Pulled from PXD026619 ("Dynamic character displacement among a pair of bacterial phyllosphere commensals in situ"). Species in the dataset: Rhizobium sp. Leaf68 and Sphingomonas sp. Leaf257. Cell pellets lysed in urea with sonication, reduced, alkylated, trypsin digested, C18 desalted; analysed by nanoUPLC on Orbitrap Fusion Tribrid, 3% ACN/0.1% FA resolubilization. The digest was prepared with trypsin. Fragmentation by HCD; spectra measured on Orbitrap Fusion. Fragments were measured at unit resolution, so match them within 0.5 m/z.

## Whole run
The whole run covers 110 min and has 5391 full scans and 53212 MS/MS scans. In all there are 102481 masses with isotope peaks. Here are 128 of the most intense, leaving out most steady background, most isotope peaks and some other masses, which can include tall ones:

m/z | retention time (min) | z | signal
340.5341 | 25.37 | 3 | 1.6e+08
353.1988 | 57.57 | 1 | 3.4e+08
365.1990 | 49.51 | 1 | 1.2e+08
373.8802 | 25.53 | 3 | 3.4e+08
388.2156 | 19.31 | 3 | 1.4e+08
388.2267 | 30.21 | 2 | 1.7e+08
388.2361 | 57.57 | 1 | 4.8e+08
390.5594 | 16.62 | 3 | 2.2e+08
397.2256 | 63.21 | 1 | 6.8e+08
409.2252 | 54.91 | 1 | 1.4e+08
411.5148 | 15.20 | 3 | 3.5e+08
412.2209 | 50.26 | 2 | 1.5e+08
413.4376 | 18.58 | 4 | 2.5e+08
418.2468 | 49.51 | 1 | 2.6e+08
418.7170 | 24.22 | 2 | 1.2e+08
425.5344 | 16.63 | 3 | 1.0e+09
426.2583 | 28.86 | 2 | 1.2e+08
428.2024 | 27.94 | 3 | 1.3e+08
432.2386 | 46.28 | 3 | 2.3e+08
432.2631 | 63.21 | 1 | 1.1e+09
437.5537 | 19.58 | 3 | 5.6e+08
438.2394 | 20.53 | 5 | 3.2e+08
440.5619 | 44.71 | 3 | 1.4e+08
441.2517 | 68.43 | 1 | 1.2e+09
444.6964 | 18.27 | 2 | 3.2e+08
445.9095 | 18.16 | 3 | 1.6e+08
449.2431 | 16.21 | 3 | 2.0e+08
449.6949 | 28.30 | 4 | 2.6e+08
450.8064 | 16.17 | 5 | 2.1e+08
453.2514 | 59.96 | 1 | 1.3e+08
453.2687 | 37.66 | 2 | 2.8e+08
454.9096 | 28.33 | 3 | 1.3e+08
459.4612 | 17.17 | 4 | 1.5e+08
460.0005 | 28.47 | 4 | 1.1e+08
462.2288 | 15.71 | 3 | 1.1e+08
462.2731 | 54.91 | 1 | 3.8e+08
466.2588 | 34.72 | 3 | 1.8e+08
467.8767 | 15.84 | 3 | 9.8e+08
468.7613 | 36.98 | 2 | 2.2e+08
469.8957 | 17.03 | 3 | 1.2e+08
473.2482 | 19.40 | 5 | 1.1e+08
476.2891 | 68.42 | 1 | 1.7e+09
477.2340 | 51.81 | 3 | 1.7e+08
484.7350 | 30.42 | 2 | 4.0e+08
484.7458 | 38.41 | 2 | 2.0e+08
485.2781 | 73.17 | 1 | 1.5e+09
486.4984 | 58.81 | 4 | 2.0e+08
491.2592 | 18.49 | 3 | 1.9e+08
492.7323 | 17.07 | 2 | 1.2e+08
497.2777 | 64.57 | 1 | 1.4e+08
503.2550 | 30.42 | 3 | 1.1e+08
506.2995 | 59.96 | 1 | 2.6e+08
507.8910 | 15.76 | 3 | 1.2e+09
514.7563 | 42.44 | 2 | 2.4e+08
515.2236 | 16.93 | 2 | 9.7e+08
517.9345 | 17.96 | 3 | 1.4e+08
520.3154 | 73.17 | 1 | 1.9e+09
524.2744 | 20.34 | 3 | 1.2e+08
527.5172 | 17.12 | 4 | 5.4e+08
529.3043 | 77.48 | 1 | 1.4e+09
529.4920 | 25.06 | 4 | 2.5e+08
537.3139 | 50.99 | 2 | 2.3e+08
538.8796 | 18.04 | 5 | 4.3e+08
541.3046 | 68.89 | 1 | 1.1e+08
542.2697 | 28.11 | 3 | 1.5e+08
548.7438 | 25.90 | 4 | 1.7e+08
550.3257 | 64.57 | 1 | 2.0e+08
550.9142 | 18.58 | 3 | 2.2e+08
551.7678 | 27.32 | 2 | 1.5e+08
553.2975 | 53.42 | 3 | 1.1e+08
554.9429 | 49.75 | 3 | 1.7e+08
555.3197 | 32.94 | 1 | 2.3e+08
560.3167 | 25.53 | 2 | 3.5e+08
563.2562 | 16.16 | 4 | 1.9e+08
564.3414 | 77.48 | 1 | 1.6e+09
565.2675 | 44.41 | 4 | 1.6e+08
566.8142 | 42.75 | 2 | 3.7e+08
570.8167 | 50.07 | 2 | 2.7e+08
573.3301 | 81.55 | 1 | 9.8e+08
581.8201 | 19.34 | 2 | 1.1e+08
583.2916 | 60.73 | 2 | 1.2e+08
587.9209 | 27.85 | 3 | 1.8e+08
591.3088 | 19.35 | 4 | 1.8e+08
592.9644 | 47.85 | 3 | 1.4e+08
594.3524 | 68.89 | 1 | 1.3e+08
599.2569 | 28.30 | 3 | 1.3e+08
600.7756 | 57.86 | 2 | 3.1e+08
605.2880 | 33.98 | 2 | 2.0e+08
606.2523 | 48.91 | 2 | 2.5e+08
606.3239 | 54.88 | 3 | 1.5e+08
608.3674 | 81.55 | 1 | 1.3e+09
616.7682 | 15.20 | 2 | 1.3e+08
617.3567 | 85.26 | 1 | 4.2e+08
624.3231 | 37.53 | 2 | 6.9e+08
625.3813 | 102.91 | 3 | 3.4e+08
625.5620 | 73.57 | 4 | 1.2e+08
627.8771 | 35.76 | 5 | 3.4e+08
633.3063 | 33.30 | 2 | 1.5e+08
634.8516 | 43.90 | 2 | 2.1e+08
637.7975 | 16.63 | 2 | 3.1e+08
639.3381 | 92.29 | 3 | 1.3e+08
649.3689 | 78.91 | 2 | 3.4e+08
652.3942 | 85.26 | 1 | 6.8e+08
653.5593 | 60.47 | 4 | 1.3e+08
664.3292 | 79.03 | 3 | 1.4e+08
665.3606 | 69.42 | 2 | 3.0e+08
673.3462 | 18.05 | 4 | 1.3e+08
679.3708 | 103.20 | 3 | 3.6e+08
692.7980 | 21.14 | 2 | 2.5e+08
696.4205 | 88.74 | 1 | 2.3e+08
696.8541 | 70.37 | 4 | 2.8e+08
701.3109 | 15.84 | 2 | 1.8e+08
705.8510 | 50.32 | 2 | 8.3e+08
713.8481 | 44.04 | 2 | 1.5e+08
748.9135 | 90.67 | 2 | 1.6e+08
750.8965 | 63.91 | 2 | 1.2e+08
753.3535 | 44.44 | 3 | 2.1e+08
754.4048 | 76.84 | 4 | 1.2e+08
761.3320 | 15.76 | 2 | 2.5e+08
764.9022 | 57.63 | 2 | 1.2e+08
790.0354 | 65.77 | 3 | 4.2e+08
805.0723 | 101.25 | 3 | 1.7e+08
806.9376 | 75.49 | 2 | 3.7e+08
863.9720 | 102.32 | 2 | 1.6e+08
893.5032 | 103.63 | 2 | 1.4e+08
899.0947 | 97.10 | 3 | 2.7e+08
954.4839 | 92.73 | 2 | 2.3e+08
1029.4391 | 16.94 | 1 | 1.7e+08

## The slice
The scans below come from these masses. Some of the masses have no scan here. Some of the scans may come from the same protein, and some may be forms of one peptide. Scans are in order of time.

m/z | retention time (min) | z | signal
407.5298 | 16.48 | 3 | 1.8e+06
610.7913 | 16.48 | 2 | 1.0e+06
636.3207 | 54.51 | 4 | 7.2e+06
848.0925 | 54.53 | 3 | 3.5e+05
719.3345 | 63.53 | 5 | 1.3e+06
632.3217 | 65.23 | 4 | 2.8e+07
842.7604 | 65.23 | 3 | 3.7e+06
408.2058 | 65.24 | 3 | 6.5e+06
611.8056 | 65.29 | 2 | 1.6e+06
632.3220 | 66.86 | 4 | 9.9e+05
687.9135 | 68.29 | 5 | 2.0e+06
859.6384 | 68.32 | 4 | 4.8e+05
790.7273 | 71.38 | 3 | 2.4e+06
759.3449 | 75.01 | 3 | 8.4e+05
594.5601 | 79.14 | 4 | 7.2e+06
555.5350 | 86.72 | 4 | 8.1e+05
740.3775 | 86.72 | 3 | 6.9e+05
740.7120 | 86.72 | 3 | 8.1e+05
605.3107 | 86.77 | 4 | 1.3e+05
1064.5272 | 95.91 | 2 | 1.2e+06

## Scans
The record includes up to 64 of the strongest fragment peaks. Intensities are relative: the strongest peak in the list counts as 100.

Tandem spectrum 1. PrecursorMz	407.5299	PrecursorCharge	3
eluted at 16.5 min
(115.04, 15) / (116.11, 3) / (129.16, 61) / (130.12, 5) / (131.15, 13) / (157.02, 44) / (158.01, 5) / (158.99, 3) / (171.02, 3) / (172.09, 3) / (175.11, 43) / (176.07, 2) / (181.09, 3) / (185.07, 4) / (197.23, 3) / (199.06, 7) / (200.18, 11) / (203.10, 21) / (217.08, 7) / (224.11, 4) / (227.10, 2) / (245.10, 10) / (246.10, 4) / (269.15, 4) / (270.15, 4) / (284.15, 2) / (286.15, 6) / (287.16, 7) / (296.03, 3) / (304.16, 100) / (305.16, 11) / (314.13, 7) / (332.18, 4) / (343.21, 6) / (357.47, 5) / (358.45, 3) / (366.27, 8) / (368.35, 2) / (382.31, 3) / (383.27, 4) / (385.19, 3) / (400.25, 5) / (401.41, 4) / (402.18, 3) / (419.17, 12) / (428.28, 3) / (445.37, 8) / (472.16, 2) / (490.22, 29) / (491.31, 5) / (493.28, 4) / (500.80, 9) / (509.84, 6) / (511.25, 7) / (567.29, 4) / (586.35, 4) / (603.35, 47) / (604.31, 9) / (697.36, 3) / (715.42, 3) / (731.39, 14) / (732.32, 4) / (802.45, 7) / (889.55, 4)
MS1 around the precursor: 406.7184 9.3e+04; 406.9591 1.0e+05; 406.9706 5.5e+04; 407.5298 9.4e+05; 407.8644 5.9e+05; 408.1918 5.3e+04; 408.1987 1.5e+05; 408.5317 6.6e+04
Peak annotations:
| m/z | ion |
|---|---|
| 175.11 | y1 +R |
| 304.16 | y2 +E |
| 603.35 | y5 +LAD |
| 889.55 | y8 +SAK |
| 445.37 | y8^2+ |
| 509.84 | y9^2+ +E |
| 567.29 | y10^2+ +D |
| 203.10 | b2 +SD |
| 332.18 | b3 +E |
| 157.02 | y1-H2O |
| 286.15 | y2-H2O |
| 287.16 | y2-NH3 |
| 500.80 | y9-H2O^2+ |
| 185.07 | b2-H2O |
| 314.13 | b3-H2O |
| 366.27 | y6^2+ or b7^2+ |
| 419.17 | y3 or b4 |
| 490.22 | y4 or b5 |
| 731.39 | y6 or b7 |
| 604.31 | y5 M+1 |
Hits:
* SDESAKLADER	99%
Protein: Carboxymethylenebutenolidase (NS258_00995, A0A147JD13, Sphingomonas sanguinis)

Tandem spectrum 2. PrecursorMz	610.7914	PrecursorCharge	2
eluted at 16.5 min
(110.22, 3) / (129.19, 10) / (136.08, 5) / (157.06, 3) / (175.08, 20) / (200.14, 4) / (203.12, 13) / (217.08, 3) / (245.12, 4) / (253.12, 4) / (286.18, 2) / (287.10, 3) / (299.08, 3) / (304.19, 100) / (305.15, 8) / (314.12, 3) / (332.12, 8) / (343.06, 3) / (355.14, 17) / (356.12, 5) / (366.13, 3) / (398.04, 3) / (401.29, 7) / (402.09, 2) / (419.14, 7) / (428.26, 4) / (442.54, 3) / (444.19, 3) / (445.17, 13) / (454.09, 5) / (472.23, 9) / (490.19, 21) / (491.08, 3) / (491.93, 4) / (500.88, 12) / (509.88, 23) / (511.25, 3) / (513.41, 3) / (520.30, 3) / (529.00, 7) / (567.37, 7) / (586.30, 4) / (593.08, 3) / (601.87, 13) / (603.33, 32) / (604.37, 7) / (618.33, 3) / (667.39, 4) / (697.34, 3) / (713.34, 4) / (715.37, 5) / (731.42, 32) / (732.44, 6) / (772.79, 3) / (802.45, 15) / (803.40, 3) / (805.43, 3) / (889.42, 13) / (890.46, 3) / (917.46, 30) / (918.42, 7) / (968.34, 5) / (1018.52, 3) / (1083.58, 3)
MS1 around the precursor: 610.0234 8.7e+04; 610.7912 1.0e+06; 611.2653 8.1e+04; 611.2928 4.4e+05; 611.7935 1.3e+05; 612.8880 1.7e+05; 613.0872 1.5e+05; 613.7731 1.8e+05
The same neutral mass as scan 1, in a different charge state and at about the same time. The peaks in common include that scan's b2, b3, y2, y5, y8, y8^2+, y9^2+ and y10^2+.
Peak annotations:
| m/z | ion |
|---|---|
| 304.19 | y2 +ER |
| 603.33 | y5 +LAD |
| 731.42 | y6 +K |
| 889.42 | y8 +SA |
| 445.17 | y8^2+ |
| 509.88 | y9^2+ +E |
| 567.37 | y10^2+ +D |
| 203.12 | b2 +SD |
| 332.12 | b3 +E |
| 618.33 | b6 +SAK |
| 917.46 | b9 +LAD |
| 157.06 | y1-H2O |
| 286.18 | y2-H2O |
| 287.10 | y2-NH3 |
| 586.30 | y5-NH3 |
| 500.88 | y9-H2O^2+ |
| 314.12 | b3-H2O |
| 175.08 | y1 or a2 |
| 472.23 | b5-H2O or y4-H2O |
| 490.19 | y4 or b5 |
| 802.45 | y7 or b8 |
| 601.87 | p-H2O^2+ |
| 604.37 | y5 M+1 |
| 732.44 | y6 M+1 |
| 890.46 | y8 M+1 |
| 918.42 | b9 M+1 |
Hits:
* SDESAKLADER	99%
Protein: Carboxymethylenebutenolidase (NS258_00995, A0A147JD13, Sphingomonas sanguinis)

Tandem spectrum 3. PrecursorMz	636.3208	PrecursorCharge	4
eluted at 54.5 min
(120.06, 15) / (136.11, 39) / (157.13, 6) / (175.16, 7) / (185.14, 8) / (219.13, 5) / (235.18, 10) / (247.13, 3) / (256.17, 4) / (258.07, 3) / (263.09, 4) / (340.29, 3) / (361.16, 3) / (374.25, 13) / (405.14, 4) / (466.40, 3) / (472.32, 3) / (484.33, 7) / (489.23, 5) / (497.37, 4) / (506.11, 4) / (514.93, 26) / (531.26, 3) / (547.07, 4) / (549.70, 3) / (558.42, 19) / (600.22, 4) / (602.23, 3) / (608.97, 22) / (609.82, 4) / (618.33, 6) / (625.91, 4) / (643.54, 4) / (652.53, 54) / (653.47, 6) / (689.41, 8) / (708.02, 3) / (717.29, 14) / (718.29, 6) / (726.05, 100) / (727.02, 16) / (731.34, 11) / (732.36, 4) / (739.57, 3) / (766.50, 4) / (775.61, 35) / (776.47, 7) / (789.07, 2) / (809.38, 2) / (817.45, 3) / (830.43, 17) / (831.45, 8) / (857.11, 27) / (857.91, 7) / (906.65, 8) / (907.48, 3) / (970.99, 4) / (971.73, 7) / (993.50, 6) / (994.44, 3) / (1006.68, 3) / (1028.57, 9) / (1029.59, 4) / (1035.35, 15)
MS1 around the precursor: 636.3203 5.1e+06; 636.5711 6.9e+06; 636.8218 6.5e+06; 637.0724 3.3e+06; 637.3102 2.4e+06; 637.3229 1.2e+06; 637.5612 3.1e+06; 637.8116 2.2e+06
Peak annotations:
| m/z | ion |
|---|---|
| 175.16 | y1 +R |
| 374.25 | y3 +AK |
| 489.23 | y4 +D |
| 618.33 | y5 +E |
| 689.41 | y6 +A |
| 817.45 | y7 +K |
| 1028.57 | y9 +PN |
| 514.93 | y9^2+ |
| 558.42 | y10^2+ +S |
| 608.97 | y11^2+ +T |
| 652.53 | y12^2+ +S |
| 726.05 | y13^2+ +F |
| 775.61 | y14^2+ +V |
| 857.11 | y15^2+ +Y |
| 906.65 | y16^2+ +V |
| 970.99 | y17^2+ +E |
| 1006.68 | y18^2+ +A |
| 1035.35 | y19^2+ +G |
| 185.14 | b2 +IA |
| 256.17 | b3 +A |
| 531.26 | b6 +AM[Oxidation]G |
| 602.23 | b7 +A |
| 731.34 | b8 +E |
| 830.43 | b9 +V |
| 993.50 | b10 +Y |
| 472.32 | y4-NH3 |
| 717.29 | y13-NH3^2+ or y13-H2O^2+ |
| 120.06 | imm(F) |
| 136.11 | imm(Y) |
| 732.36 | b8 M+1 |
| 831.45 | b9 M+1 |
| 994.44 | b10 M+1 |
| 1029.59 | y9 M+1 |
Hits:
* IAAAM[Oxidation]GAEVYVFSTSPNKAEDAKR	99%
Protein: a variant or close relative of NAD(P)-dependent alcohol dehydrogenase (N4G62_17210, A0ABU5LV14, Sphingomonas sanguinis)

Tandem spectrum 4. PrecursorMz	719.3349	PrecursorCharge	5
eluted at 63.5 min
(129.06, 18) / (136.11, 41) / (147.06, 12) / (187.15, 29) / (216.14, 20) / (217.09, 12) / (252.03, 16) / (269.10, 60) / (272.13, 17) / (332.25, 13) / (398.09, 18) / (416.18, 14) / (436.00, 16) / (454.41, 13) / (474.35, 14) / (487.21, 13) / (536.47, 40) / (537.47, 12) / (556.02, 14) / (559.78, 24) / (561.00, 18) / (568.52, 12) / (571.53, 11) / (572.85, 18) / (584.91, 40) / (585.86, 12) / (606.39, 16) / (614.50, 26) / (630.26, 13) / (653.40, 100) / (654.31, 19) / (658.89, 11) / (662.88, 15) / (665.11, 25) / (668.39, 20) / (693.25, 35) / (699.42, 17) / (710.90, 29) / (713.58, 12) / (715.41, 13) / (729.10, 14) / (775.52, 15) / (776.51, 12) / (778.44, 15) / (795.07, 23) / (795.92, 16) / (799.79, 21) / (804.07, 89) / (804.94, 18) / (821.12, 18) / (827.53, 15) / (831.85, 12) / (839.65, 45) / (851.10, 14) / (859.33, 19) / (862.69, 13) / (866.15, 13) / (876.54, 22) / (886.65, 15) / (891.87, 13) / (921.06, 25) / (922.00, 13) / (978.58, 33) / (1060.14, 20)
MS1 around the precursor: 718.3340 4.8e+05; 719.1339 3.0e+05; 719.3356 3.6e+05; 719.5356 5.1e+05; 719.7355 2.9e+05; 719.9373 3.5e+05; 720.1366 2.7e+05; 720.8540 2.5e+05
Peak annotations:
| m/z | ion |
|---|---|
| 332.25 | y5^2+ |
| 653.40 | y11^2+ |
| 710.90 | y12^2+ +D |
| 804.07 | y14^2+ +GE |
| 839.65 | y15^2+ +A |
| 921.06 | y16^2+ +Y |
| 614.50 | y16^3+ |
| 978.58 | y17^2+ +D |
| 1060.14 | y18^2+ +Y |
| 886.65 | y23^3+ |
| 269.10 | b2 +MH |
| 398.09 | b3 +E |
| 630.26 | b11^2+ |
| 584.91 | b15^3+ or y10^2+ |
| 775.52 | y13^2+ or y6-NH3 |
| 136.11 | imm(Y) |
Hits:
* MHEGLDDHPKVTLYDYAGEDHGFATEFGQRR picked at isotope +1	99%
Protein: Carboxymethylenebutenolidase (NS258_00995, A0A147JD13, Sphingomonas sanguinis)

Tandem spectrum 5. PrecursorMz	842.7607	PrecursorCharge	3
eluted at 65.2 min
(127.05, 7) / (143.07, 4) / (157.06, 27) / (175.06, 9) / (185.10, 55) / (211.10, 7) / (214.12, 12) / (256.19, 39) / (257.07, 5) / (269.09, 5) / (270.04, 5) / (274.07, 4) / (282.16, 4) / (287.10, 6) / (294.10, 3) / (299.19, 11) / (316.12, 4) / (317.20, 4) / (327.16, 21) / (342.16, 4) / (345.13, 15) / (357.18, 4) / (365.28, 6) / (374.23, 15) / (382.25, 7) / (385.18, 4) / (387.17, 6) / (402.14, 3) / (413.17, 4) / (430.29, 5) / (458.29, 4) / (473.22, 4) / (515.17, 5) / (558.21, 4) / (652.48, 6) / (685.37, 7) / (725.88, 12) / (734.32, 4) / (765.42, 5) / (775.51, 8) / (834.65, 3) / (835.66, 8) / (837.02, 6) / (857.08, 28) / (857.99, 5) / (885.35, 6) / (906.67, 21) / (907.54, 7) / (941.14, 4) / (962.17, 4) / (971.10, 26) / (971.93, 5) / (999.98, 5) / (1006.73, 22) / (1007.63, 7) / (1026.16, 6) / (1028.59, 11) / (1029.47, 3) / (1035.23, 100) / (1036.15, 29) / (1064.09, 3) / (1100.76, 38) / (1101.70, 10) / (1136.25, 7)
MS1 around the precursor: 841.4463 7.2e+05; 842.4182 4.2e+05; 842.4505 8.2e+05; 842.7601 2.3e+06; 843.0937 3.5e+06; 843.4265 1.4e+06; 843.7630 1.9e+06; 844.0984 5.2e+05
Relative to scan 3, this peptide measures about 15.99 Da lighter. Shared peaks include that scan's y12^2+, y13^2+, y14^2+, y15^2+, y16^2+, y17^2+, y18^2+ and y19^2+. Shifted by that mass: that scan's b6 to 515.17.
Peak annotations:
| m/z | ion |
|---|---|
| 175.06 | y1 +R |
| 374.23 | y3 +AK |
| 345.13 | y6^2+ +AED |
| 1028.59 | y9 +PNK |
| 652.48 | y12^2+ +STS |
| 725.88 | y13^2+ +F |
| 775.51 | y14^2+ +V |
| 857.08 | y15^2+ +Y |
| 906.67 | y16^2+ +V |
| 971.10 | y17^2+ +E |
| 1006.73 | y18^2+ +A |
| 1035.23 | y19^2+ +G |
| 1100.76 | y20^2+ +M |
| 1136.25 | y21^2+ +A |
| 185.10 | b2 +IA |
| 256.19 | b3 +A |
| 327.16 | b4 +A |
| 458.29 | b5 +M |
| 515.17 | b6 +G |
| 357.18 | y3-NH3 |
| 299.19 | a4 |
| 157.06 | y1-H2O or a2 |
| 1029.47 | y9 M+1 |
Hits:
* IAAAMGAEVYVFSTSPNKAEDAKR	99%
Protein: a variant or close relative of NAD(P)-dependent alcohol dehydrogenase (N4G62_17210, A0ABU5LV14, Sphingomonas sanguinis)

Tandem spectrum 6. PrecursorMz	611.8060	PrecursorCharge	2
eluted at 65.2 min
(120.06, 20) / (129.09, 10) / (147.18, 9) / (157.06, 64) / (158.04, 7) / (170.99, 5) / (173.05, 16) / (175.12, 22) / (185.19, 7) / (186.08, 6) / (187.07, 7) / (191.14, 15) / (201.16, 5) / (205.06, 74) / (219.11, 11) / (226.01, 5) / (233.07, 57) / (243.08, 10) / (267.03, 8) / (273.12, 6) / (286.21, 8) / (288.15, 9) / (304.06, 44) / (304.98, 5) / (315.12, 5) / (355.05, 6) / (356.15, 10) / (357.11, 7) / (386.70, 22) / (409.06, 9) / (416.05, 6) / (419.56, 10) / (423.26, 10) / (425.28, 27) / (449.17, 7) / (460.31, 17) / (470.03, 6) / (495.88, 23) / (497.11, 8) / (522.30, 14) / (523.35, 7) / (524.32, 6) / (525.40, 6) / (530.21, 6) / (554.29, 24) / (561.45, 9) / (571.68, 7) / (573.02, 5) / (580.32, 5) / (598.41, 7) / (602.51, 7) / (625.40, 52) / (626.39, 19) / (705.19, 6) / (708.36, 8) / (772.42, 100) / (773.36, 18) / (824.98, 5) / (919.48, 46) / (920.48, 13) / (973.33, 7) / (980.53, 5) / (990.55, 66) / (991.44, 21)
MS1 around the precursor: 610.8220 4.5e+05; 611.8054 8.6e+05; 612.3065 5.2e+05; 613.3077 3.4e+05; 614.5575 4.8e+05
Peak annotations:
| m/z | ion |
|---|---|
| 175.12 | y1 +R |
| 288.15 | y2 +L |
| 425.28 | y3 +H |
| 554.29 | y4 +E |
| 625.40 | y5 +A |
| 772.42 | y6 +F |
| 386.70 | y6^2+ |
| 919.48 | y7 +F |
| 460.31 | y7^2+ |
| 990.55 | y8 +A |
| 495.88 | y8^2+ |
| 561.45 | y9^2+ +M |
| 233.07 | b2 +TM |
| 304.06 | b3 +A |
| 598.41 | b5 +FF |
| 157.06 | y1-H2O |
| 286.21 | b3-H2O |
| 580.32 | b5-H2O |
| 205.06 | a2 |
| 423.26 | a4 |
| 120.06 | imm(F) |
| 626.39 | y5 M+1 |
| 773.36 | y6 M+1 |
| 920.48 | y7 M+1 |
| 991.44 | y8 M+1 |
Hits:
* TMAFFAEHLR	99%
Protein: Carboxymethylenebutenolidase (NS258_00995, A0A147JD13, Sphingomonas sanguinis)

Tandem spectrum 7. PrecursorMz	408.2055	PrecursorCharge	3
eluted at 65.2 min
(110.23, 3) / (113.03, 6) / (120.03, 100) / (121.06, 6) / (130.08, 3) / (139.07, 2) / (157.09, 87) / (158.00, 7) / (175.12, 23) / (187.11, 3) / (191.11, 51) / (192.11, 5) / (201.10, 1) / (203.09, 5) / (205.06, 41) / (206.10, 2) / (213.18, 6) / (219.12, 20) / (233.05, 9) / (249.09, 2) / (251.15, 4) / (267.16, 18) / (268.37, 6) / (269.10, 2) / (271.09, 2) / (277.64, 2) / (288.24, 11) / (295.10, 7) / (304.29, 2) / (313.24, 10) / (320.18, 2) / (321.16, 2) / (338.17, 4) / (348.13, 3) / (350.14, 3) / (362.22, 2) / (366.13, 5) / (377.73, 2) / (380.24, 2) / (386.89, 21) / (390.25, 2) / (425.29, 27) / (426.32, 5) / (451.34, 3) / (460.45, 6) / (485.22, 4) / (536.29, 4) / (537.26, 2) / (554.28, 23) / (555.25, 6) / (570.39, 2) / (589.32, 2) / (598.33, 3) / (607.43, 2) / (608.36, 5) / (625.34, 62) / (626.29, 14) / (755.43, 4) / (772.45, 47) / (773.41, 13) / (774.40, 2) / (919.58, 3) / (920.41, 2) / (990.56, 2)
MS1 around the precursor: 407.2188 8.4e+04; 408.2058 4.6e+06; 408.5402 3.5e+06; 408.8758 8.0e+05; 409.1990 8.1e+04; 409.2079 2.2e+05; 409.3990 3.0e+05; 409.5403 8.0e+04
The same neutral mass as scan 6, at another charge and at about the same time. The peaks in common include that scan's y3, y4, y5, y6, y6^2+, y7, y7^2+ and y8.
Peak annotations:
| m/z | ion |
|---|---|
| 175.12 | y1 +R |
| 288.24 | y2 +L |
| 425.29 | y3 +H |
| 213.18 | y3^2+ |
| 554.28 | y4 +E |
| 277.64 | y4^2+ |
| 625.34 | y5 +A |
| 313.24 | y5^2+ |
| 772.45 | y6 +F |
| 386.89 | y6^2+ |
| 919.58 | y7 +F |
| 460.45 | y7^2+ |
| 990.56 | y8 +A |
| 233.05 | b2 +TM |
| 598.33 | b5 +AFF |
| 157.09 | y1-H2O |
| 536.29 | y4-H2O |
| 205.06 | a2 |
| 120.03 | imm(F) |
| 426.32 | y3 M+1 |
| 555.25 | y4 M+1 |
| 626.29 | y5 M+1 |
| 773.41 | y6 M+1 |
| 920.41 | y7 M+1 |
Hits:
* TMAFFAEHLR	99%
Protein: Carboxymethylenebutenolidase (NS258_00995, A0A147JD13, Sphingomonas sanguinis)

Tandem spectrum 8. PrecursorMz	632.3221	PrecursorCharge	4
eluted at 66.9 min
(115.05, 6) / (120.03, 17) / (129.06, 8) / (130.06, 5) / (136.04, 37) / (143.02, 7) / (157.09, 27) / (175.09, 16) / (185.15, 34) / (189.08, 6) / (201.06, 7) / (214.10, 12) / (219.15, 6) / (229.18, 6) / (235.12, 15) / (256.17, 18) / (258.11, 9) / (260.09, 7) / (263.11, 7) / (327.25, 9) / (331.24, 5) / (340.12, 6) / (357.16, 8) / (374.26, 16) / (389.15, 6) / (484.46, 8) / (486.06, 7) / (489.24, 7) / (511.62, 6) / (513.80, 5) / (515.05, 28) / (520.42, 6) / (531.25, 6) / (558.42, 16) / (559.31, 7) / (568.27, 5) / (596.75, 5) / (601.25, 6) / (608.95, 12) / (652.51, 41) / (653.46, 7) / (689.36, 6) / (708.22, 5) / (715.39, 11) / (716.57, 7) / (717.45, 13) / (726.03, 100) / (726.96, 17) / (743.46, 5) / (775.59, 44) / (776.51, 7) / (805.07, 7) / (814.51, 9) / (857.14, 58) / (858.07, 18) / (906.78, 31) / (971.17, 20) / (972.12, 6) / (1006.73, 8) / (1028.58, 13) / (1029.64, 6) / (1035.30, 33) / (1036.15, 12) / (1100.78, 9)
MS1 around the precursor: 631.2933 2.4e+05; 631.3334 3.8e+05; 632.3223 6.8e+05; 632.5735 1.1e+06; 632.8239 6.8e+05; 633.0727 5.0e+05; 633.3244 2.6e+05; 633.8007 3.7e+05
The same neutral mass as scan 5, in a different charge state, but 2 min later. Recurring here: scan 5's y13^2+, y14^2+, y15^2+, y16^2+, y17^2+, y18^2+, y19^2+ and y20^2+.
Peak annotations:
| m/z | ion |
|---|---|
| 175.09 | y1 +R |
| 374.26 | y3 +AK |
| 489.24 | y4 +D |
| 689.36 | y6 +AE |
| 1028.58 | y9 +PNK |
| 515.05 | y9^2+ |
| 558.42 | y10^2+ +S |
| 608.95 | y11^2+ +T |
| 652.51 | y12^2+ +S |
| 726.03 | y13^2+ +F |
| 775.59 | y14^2+ +V |
| 857.14 | y15^2+ +Y |
| 906.78 | y16^2+ +V |
| 971.17 | y17^2+ +E |
| 1006.73 | y18^2+ +A |
| 1035.30 | y19^2+ +G |
| 1100.78 | y20^2+ +M |
| 185.15 | b2 +IA |
| 256.17 | b3 +A |
| 327.25 | b4 +A |
| 258.11 | b6^2+ +MG |
| 715.39 | b8 +AE |
| 814.51 | b9 +V |
| 568.27 | b7-H2O |
| 157.09 | y1-H2O or a2 |
| 120.03 | imm(F) |
| 136.04 | imm(Y) |
| 1029.64 | y9 M+1 |
Hits:
* IAAAMGAEVYVFSTSPNKAEDAKR	99%
Protein: a variant or close relative of NAD(P)-dependent alcohol dehydrogenase (N4G62_17210, A0ABU5LV14, Sphingomonas sanguinis)

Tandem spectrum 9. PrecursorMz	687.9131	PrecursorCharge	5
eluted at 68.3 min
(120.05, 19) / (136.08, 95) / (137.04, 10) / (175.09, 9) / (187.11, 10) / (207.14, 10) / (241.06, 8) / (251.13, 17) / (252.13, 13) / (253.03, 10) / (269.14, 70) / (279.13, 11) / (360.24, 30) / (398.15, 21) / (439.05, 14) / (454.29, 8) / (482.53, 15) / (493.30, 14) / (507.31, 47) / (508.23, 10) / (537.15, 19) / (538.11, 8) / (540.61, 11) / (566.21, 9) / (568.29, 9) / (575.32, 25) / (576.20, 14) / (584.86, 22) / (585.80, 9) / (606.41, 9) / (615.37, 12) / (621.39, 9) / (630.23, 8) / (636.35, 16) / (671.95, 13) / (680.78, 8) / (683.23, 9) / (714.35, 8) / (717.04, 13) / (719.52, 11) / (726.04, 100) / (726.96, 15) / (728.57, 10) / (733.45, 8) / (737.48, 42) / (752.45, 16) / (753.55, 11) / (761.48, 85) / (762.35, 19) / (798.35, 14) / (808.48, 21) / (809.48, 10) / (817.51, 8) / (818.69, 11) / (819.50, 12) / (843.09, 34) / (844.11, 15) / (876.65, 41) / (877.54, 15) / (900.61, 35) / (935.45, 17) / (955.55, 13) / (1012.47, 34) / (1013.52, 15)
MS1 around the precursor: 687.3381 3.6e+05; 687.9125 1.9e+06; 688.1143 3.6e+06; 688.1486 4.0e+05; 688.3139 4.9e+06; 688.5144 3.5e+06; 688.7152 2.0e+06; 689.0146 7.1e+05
Peak annotations:
| m/z | ion |
|---|---|
| 175.09 | y1 +R |
| 360.24 | y3 +GQ |
| 507.31 | y4 +F |
| 636.35 | y5 +E |
| 737.48 | y6 +T |
| 808.48 | y7 +A |
| 955.55 | y8 +F |
| 1012.47 | y9 +G |
| 575.32 | y10^2+ +H |
| 726.04 | y13^2+ +GED |
| 761.48 | y14^2+ +A |
| 843.09 | y15^2+ +Y |
| 900.61 | y16^2+ +D |
| 269.14 | b2 +MH |
| 398.15 | b3 +E |
| 568.29 | b5 +GL |
| 683.23 | b6 +D |
| 798.35 | b7 +D |
| 935.45 | b8 +H |
| 680.78 | b12^2+ |
| 876.65 | b15^2+ +LYD |
| 251.13 | b2-H2O |
| 120.05 | imm(F) |
| 136.08 | imm(Y) |
| 508.23 | y4 M+1 |
| 809.48 | y7 M+1 |
| 1013.52 | y9 M+1 |
Hits:
* MHEGLDDHPKVTLYDYAGEDHGFATEFGQR	99%
Protein: Carboxymethylenebutenolidase (NS258_00995, A0A147JD13, Sphingomonas sanguinis)

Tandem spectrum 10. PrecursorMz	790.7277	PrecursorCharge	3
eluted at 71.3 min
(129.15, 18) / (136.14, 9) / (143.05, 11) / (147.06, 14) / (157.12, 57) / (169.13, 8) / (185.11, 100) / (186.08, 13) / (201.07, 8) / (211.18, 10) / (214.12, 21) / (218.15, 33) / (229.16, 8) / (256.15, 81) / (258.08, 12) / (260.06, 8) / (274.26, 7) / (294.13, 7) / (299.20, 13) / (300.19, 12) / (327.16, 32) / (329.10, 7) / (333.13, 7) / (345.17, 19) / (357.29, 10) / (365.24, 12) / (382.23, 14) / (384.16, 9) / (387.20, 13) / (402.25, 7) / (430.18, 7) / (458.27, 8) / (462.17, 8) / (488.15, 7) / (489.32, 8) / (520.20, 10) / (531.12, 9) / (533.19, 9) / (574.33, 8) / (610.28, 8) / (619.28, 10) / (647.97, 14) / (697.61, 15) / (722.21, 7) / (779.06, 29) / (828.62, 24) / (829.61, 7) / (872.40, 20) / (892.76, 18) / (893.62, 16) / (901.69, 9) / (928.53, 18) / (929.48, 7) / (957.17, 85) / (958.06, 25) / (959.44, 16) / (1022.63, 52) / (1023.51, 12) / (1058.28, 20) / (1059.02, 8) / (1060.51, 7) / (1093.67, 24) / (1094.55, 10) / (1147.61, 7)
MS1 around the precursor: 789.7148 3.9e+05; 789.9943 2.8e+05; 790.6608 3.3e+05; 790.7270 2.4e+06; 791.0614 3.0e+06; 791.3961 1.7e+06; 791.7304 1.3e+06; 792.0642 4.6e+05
Relative to scan 8, this peptide measures about 156.10 Da lighter. The peaks in common include scan 8's b2, b3 and b4. Moved by the same mass, divided by the ion's charge: scan 8's y3 to 218.15 (y2 here), y4 to 333.13 (y3 here), y6 to 533.19 (y5 here), y9 to 872.40 (y8 here), y12^2+ to 574.33 (y11^2+ here).
Peak annotations:
| m/z | ion |
|---|---|
| 147.06 | y1 +K |
| 218.15 | y2 +A |
| 333.13 | y3 +D |
| 462.17 | y4 +E |
| 533.19 | y5 +A |
| 872.40 | y8 +PNK |
| 959.44 | y9 +S |
| 1060.51 | y10 +T |
| 1147.61 | y11 +S |
| 574.33 | y11^2+ |
| 647.97 | y12^2+ +F |
| 779.06 | y14^2+ +YV |
| 828.62 | y15^2+ +V |
| 892.76 | y16^2+ +E |
| 928.53 | y17^2+ +A |
| 619.28 | y17^3+ |
| 957.17 | y18^2+ +G |
| 1022.63 | y19^2+ +M |
| 1058.28 | y20^2+ +A |
| 1093.67 | y21^2+ +A |
| 185.11 | b2 +IA |
| 256.15 | b3 +A |
| 327.16 | b4 +A |
| 458.27 | b5 +M |
| 489.32 | b10^2+ |
| 201.07 | y2-NH3 |
| 157.12 | a2 |
| 299.20 | a4 |
| 430.18 | a5 |
| 697.61 | y13^2+ or b14-H2O^2+ |
| 136.14 | imm(Y) |
Hits:
* IAAAMGAEVYVFSTSPNKAEDAK	99%
Protein: a variant or close relative of NAD(P)-dependent alcohol dehydrogenase (N4G62_17210, A0ABU5LV14, Sphingomonas sanguinis)

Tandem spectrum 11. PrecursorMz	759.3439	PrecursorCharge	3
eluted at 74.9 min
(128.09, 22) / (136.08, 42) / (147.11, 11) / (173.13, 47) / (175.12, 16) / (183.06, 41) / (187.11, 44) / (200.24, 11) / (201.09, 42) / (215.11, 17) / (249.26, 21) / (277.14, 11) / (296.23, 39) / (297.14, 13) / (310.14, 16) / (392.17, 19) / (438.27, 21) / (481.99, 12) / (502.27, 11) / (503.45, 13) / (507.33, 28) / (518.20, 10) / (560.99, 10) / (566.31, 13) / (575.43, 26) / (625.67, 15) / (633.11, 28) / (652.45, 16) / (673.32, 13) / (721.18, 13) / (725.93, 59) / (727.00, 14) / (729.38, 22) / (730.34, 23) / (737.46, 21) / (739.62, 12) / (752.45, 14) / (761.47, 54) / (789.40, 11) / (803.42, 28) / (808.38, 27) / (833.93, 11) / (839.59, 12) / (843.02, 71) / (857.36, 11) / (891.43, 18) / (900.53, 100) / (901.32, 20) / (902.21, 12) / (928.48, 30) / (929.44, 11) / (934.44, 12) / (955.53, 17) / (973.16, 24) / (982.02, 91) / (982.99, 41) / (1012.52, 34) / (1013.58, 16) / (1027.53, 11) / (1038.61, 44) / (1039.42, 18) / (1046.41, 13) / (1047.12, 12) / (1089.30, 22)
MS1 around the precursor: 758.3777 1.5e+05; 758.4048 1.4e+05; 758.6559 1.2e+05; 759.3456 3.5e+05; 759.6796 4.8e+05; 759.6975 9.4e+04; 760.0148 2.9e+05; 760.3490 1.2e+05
Compared with scan 9, the neutral mass is about 1159.52 Da lighter. Recurring here: that scan's y6, y7, y8, y10^2+, y13^2+, y14^2+, y15^2+ and y16^2+.
Peak annotations:
| m/z | ion |
|---|---|
| 175.12 | y1 +R |
| 507.33 | y4 +FGQ |
| 737.46 | y6 +TE |
| 808.38 | y7 +A |
| 955.53 | y8 +F |
| 575.43 | y10^2+ +HG |
| 725.93 | y13^2+ +GED |
| 761.47 | y14^2+ +A |
| 843.02 | y15^2+ +Y |
| 900.53 | y16^2+ +D |
| 982.02 | y17^2+ +Y |
| 1038.61 | y18^2+ +L |
| 1089.30 | y19^2+ +T |
| 201.09 | b2 +VT |
| 183.06 | b2-H2O |
| 296.23 | b3-H2O |
| 652.45 | b12-H2O^2+ |
| 173.13 | a2 |
| 633.11 | y11^2+ or b11^2+ |
| 1012.52 | y9 or b9 |
| 136.08 | imm(Y) |
Hits:
* VTLYDYAGEDHGFATEFGQR	99%
Protein: Carboxymethylenebutenolidase (NS258_00995, A0A147JD13, Sphingomonas sanguinis)

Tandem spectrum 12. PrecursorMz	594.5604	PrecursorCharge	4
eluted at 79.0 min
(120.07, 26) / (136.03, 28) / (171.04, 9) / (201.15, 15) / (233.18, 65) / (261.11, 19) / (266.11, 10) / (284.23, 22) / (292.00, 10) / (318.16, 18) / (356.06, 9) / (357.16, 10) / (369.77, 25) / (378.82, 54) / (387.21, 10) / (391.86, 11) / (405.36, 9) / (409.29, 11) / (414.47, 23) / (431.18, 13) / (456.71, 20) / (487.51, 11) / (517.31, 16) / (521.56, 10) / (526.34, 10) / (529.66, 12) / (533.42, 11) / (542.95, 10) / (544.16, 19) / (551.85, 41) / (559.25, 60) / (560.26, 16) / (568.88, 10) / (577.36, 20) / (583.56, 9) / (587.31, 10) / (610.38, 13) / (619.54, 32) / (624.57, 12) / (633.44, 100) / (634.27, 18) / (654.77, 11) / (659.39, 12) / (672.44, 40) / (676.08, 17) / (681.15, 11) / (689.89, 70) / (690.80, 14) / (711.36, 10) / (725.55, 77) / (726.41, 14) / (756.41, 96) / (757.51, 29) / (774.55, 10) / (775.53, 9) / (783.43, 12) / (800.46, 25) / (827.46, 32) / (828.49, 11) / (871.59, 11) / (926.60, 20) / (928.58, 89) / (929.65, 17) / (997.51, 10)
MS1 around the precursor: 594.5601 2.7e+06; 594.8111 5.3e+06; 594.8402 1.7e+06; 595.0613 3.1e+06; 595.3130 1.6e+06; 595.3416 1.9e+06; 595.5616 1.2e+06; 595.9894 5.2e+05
Peak annotations:
| m/z | ion |
|---|---|
| 284.23 | y2 +HK |
| 431.18 | y3 +F |
| 659.39 | y5 +DL |
| 756.41 | y6 +P |
| 378.82 | y6^2+ |
| 827.46 | y7 +A |
| 926.60 | y8 +V |
| 997.51 | y9 +A |
| 551.85 | b10^2+ |
| 633.44 | b11^2+ +Y |
| 689.89 | b12^2+ +L |
| 725.55 | b13^2+ +A |
| 526.34 | y4-H2O |
| 542.95 | b10-H2O^2+ |
| 120.07 | imm(F) |
| 136.03 | imm(Y) |
| 757.51 | y6 M+1 |
| 828.49 | y7 M+1 |
Hits:
* RKC[Carbamidomethyl]DTLAEAGYLAVAPDLFHK	99%
Protein: Carboxymethylenebutenolidase (NS258_00995, A0A147JD13, Sphingomonas sanguinis)

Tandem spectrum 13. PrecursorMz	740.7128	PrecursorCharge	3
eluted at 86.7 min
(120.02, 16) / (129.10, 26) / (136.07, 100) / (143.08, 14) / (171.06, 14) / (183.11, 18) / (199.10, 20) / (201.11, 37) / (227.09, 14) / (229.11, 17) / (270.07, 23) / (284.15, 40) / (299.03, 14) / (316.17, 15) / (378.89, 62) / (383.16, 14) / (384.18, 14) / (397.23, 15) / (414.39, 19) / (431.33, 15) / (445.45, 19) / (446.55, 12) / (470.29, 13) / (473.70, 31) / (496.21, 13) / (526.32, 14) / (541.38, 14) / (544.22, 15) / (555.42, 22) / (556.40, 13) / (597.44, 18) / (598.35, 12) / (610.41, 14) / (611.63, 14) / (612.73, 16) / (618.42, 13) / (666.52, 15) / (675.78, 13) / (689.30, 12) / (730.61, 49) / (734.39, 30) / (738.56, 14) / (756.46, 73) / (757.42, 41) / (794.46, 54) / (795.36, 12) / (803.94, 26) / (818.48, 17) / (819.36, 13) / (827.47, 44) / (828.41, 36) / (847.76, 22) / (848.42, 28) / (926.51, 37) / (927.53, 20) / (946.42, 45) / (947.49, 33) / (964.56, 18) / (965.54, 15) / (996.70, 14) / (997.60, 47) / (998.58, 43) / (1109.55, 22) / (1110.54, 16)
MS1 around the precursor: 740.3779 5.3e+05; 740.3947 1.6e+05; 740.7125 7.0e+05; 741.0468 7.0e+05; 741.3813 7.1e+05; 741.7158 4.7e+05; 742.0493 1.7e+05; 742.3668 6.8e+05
Peak annotations:
| m/z | ion |
|---|---|
| 284.15 | y2 +HK |
| 431.33 | y3 +F |
| 544.22 | y4 +L |
| 756.46 | y6 +PD |
| 378.89 | y6^2+ |
| 827.47 | y7 +A |
| 926.51 | y8 +V |
| 997.60 | y9 +A |
| 618.42 | b5 |
| 689.30 | b6 +A |
| 818.48 | b7 +E |
| 445.45 | b8^2+ +A |
| 946.42 | b9 +G |
| 473.70 | b9^2+ |
| 1109.55 | b10 +Y |
| 555.42 | b10^2+ |
| 129.10 | y1-H2O |
| 526.32 | y4-H2O |
| 734.39 | p-H2O^3+ |
| 120.02 | imm(F) |
| 136.07 | imm(Y) |
| 757.42 | y6 M+1 |
| 927.53 | y8 M+1 |
| 947.49 | b9 M+1 |
| 1110.54 | b10 M+1 |
Hits:
* KC[Carbamidomethyl]DTLAEAGYLAVAPDLFHK picked at isotope +1	99%
Protein: Carboxymethylenebutenolidase (NS258_00995, A0A147JD13, Sphingomonas sanguinis)

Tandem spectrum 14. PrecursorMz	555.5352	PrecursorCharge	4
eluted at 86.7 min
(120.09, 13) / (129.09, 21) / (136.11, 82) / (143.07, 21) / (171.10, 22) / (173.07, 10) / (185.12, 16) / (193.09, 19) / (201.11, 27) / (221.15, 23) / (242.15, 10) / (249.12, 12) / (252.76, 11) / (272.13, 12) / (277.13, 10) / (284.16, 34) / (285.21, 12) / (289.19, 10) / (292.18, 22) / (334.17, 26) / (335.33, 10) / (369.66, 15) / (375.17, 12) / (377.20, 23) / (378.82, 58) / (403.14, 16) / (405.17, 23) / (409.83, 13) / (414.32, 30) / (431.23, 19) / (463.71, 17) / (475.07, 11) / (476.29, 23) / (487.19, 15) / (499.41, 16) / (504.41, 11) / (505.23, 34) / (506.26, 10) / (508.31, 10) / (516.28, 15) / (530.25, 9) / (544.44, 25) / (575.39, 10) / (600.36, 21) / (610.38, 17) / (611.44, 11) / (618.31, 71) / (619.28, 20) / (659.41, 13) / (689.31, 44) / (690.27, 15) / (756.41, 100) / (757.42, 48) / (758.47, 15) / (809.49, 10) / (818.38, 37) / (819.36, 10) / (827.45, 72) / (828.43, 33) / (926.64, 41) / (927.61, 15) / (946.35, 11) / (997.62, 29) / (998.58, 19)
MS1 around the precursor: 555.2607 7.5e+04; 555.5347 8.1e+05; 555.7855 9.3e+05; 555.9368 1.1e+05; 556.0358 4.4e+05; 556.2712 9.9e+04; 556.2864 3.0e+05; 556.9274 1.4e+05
Compared with scan 12, the neutral mass is about 156.10 Da lighter. Recurring here: that scan's y2, y3, y5, y6, y6^2+, y7, y8 and y9.
Peak annotations:
| m/z | ion |
|---|---|
| 284.16 | y2 +HK |
| 431.23 | y3 +F |
| 544.44 | y4 +L |
| 659.41 | y5 +D |
| 756.41 | y6 +P |
| 378.82 | y6^2+ |
| 827.45 | y7 +A |
| 926.64 | y8 +V |
| 997.62 | y9 +A |
| 499.41 | y9^2+ |
| 289.19 | b2 +KC[Carbamidomethyl] |
| 505.23 | b4 +DT |
| 618.31 | b5 +L |
| 689.31 | b6 +A |
| 818.38 | b7 +E |
| 409.83 | b7^2+ |
| 946.35 | b9 +AG |
| 129.09 | y1-H2O |
| 809.49 | y7-H2O |
| 272.13 | b2-NH3 |
| 487.19 | b4-H2O |
| 120.09 | imm(F) |
| 136.11 | imm(Y) |
| 506.26 | b4 M+1 |
| 619.28 | b5 M+1 |
| 690.27 | b6 M+1 |
| 757.42 | y6 M+1 |
| 819.36 | b7 M+1 |
| 828.43 | y7 M+1 |
| 927.61 | y8 M+1 |
| 998.58 | y9 M+1 |
Hits:
* KC[Carbamidomethyl]DTLAEAGYLAVAPDLFHK	99%
Protein: Carboxymethylenebutenolidase (NS258_00995, A0A147JD13, Sphingomonas sanguinis)

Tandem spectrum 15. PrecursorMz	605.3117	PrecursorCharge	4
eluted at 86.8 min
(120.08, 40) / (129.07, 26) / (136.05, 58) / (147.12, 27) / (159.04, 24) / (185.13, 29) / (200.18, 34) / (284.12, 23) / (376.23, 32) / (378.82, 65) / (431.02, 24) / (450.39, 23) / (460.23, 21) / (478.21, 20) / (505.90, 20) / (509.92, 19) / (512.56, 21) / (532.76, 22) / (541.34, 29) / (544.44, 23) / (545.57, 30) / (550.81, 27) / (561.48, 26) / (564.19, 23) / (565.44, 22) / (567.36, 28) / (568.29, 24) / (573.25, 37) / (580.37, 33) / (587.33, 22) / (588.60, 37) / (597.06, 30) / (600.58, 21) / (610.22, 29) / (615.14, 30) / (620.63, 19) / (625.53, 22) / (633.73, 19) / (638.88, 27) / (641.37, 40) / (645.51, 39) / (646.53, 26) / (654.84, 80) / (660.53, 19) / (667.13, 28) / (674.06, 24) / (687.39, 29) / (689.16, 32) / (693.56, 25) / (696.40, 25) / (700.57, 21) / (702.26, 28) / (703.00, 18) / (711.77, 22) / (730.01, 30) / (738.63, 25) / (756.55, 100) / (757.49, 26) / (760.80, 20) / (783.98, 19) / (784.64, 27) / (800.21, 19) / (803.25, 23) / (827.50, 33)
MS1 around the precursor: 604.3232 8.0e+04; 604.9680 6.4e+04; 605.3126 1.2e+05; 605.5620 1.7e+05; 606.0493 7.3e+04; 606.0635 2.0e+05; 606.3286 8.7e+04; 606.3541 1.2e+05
Compared with scan 12, the neutral mass is about 43.01 Da heavier. Shared peaks include that scan's y2, y6, y6^2+ and y7. Moved by the same mass, divided by the ion's charge: scan 12's b10^2+ to 573.25, b11^2+ to 654.84.
Peak annotations:
| m/z | ion |
|---|---|
| 147.12 | y1 +K |
| 284.12 | y2 +H |
| 544.44 | y4 +LF |
| 756.55 | y6 +PD |
| 378.82 | y6^2+ |
| 827.50 | y7 +A |
| 200.18 | b1 +[Carbamyl]-R |
| 573.25 | b10^2+ |
| 654.84 | b11^2+ +Y |
| 460.23 | a3 |
| 120.08 | imm(F) |
| 136.05 | imm(Y) |
| 757.49 | y6 M+1 |
Hits:
* [Carbamyl]-RKC[Carbamidomethyl]DTLAEAGYLAVAPDLFHK	70%
Protein: Carboxymethylenebutenolidase (NS258_00995, A0A147JD13, Sphingomonas sanguinis), if the peptide is right

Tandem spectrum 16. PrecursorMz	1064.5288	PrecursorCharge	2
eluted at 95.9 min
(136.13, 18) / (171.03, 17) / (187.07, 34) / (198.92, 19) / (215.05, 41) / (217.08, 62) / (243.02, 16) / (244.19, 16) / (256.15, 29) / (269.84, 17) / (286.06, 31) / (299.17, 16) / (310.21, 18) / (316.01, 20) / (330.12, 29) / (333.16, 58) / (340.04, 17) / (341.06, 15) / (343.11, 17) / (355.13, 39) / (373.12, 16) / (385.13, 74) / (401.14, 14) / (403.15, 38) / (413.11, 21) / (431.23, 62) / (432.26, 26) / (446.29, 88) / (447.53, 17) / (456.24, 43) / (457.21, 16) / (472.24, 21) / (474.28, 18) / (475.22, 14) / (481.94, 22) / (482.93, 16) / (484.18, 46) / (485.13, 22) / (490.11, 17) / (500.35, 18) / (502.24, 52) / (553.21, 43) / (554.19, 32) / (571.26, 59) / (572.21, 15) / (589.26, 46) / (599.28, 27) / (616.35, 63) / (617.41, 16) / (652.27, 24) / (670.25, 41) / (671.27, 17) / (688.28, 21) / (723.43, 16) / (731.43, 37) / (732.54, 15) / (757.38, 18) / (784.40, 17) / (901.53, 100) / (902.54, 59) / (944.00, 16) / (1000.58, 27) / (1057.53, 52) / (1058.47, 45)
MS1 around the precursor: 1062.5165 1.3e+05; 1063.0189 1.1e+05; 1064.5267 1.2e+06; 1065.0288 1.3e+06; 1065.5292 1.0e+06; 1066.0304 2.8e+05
Peak annotations:
| m/z | ion |
|---|---|
| 333.16 | y3 +GEK |
| 446.29 | y4 +L |
| 616.35 | y6 +GL |
| 731.43 | y7 +D |
| 901.53 | y9 +GI |
| 1000.58 | y10 +V |
| 1057.53 | y11 +G |
| 217.08 | b2 +TD |
| 431.23 | b4 +VD |
| 502.24 | b5 +A |
| 589.26 | b6 +S |
| 688.28 | b7 +V |
| 413.11 | b4-H2O |
| 484.18 | b5-H2O |
| 571.26 | b6-H2O |
| 670.25 | b7-H2O |
| 474.28 | a5 |
| 136.13 | imm(Y) |
| 572.21 | b6-H2O M+1 |
| 617.41 | y6 M+1 |
| 671.27 | b7-H2O M+1 |
| 732.54 | y7 M+1 |
| 902.54 | y9 M+1 |
Hits:
* TDVDASVGYYGVGIDGLLGEK	99%
Protein: Carboxymethylenebutenolidase (NS258_00995, A0A147JD13, Sphingomonas sanguinis)

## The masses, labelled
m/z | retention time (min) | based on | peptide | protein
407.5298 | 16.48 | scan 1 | SDESAKLADER | Carboxymethylenebutenolidase (A0A147JD13)
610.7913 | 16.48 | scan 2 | SDESAKLADER | Carboxymethylenebutenolidase (A0A147JD13)
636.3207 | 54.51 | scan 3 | IAAAM[Oxidation]GAEVYVFSTSPNKAEDAKR | a variant or close relative of NAD(P)-dependent alcohol dehydrogenase (A0ABU5LV14)
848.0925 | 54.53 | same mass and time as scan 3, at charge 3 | IAAAM[Oxidation]GAEVYVFSTSPNKAEDAKR | a variant or close relative of NAD(P)-dependent alcohol dehydrogenase (A0ABU5LV14)
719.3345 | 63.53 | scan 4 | MHEGLDDHPKVTLYDYAGEDHGFATEFGQRR picked at isotope +1 | Carboxymethylenebutenolidase (A0A147JD13)
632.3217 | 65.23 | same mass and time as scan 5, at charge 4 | IAAAMGAEVYVFSTSPNKAEDAKR | a variant or close relative of NAD(P)-dependent alcohol dehydrogenase (A0ABU5LV14)
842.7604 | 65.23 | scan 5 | IAAAMGAEVYVFSTSPNKAEDAKR | a variant or close relative of NAD(P)-dependent alcohol dehydrogenase (A0ABU5LV14)
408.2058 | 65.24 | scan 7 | TMAFFAEHLR | Carboxymethylenebutenolidase (A0A147JD13)
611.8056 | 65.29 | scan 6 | TMAFFAEHLR | Carboxymethylenebutenolidase (A0A147JD13)
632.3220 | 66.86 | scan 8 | IAAAMGAEVYVFSTSPNKAEDAKR | a variant or close relative of NAD(P)-dependent alcohol dehydrogenase (A0ABU5LV14)
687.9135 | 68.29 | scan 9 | MHEGLDDHPKVTLYDYAGEDHGFATEFGQR | Carboxymethylenebutenolidase (A0A147JD13)
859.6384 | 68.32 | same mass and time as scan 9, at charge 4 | MHEGLDDHPKVTLYDYAGEDHGFATEFGQR | Carboxymethylenebutenolidase (A0A147JD13)
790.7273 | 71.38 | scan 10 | IAAAMGAEVYVFSTSPNKAEDAK | a variant or close relative of NAD(P)-dependent alcohol dehydrogenase (A0ABU5LV14)
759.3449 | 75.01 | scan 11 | VTLYDYAGEDHGFATEFGQR | Carboxymethylenebutenolidase (A0A147JD13)
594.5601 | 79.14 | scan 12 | RKC[Carbamidomethyl]DTLAEAGYLAVAPDLFHK | Carboxymethylenebutenolidase (A0A147JD13)
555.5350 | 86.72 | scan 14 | KC[Carbamidomethyl]DTLAEAGYLAVAPDLFHK | Carboxymethylenebutenolidase (A0A147JD13)
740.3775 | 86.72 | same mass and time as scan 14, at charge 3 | KC[Carbamidomethyl]DTLAEAGYLAVAPDLFHK | Carboxymethylenebutenolidase (A0A147JD13)
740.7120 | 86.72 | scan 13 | KC[Carbamidomethyl]DTLAEAGYLAVAPDLFHK picked at isotope +1 | Carboxymethylenebutenolidase (A0A147JD13)
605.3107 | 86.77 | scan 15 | [Carbamyl]-RKC[Carbamidomethyl]DTLAEAGYLAVAPDLFHK (uncertain) | Carboxymethylenebutenolidase (A0A147JD13), if the peptide is right
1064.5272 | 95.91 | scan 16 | TDVDASVGYYGVGIDGLLGEK | Carboxymethylenebutenolidase (A0A147JD13)

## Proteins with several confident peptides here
- Scans 1, 2, 4, 6, 7, 9, 11, 12, 13, 14 and 16: 8 peptides of Carboxymethylenebutenolidase (NS258_00995, A0A147JD13, Sphingomonas sanguinis). These scans cover residues 46-66, 136-156 and 182-233 of its 233 residues. Scan 15 may belong here too.
- Scans 3, 5, 8 and 10: 2 peptides of NAD(P)-dependent alcohol dehydrogenase (N4G62_17210, A0ABU5LV14, Sphingomonas sanguinis) or of its close relatives.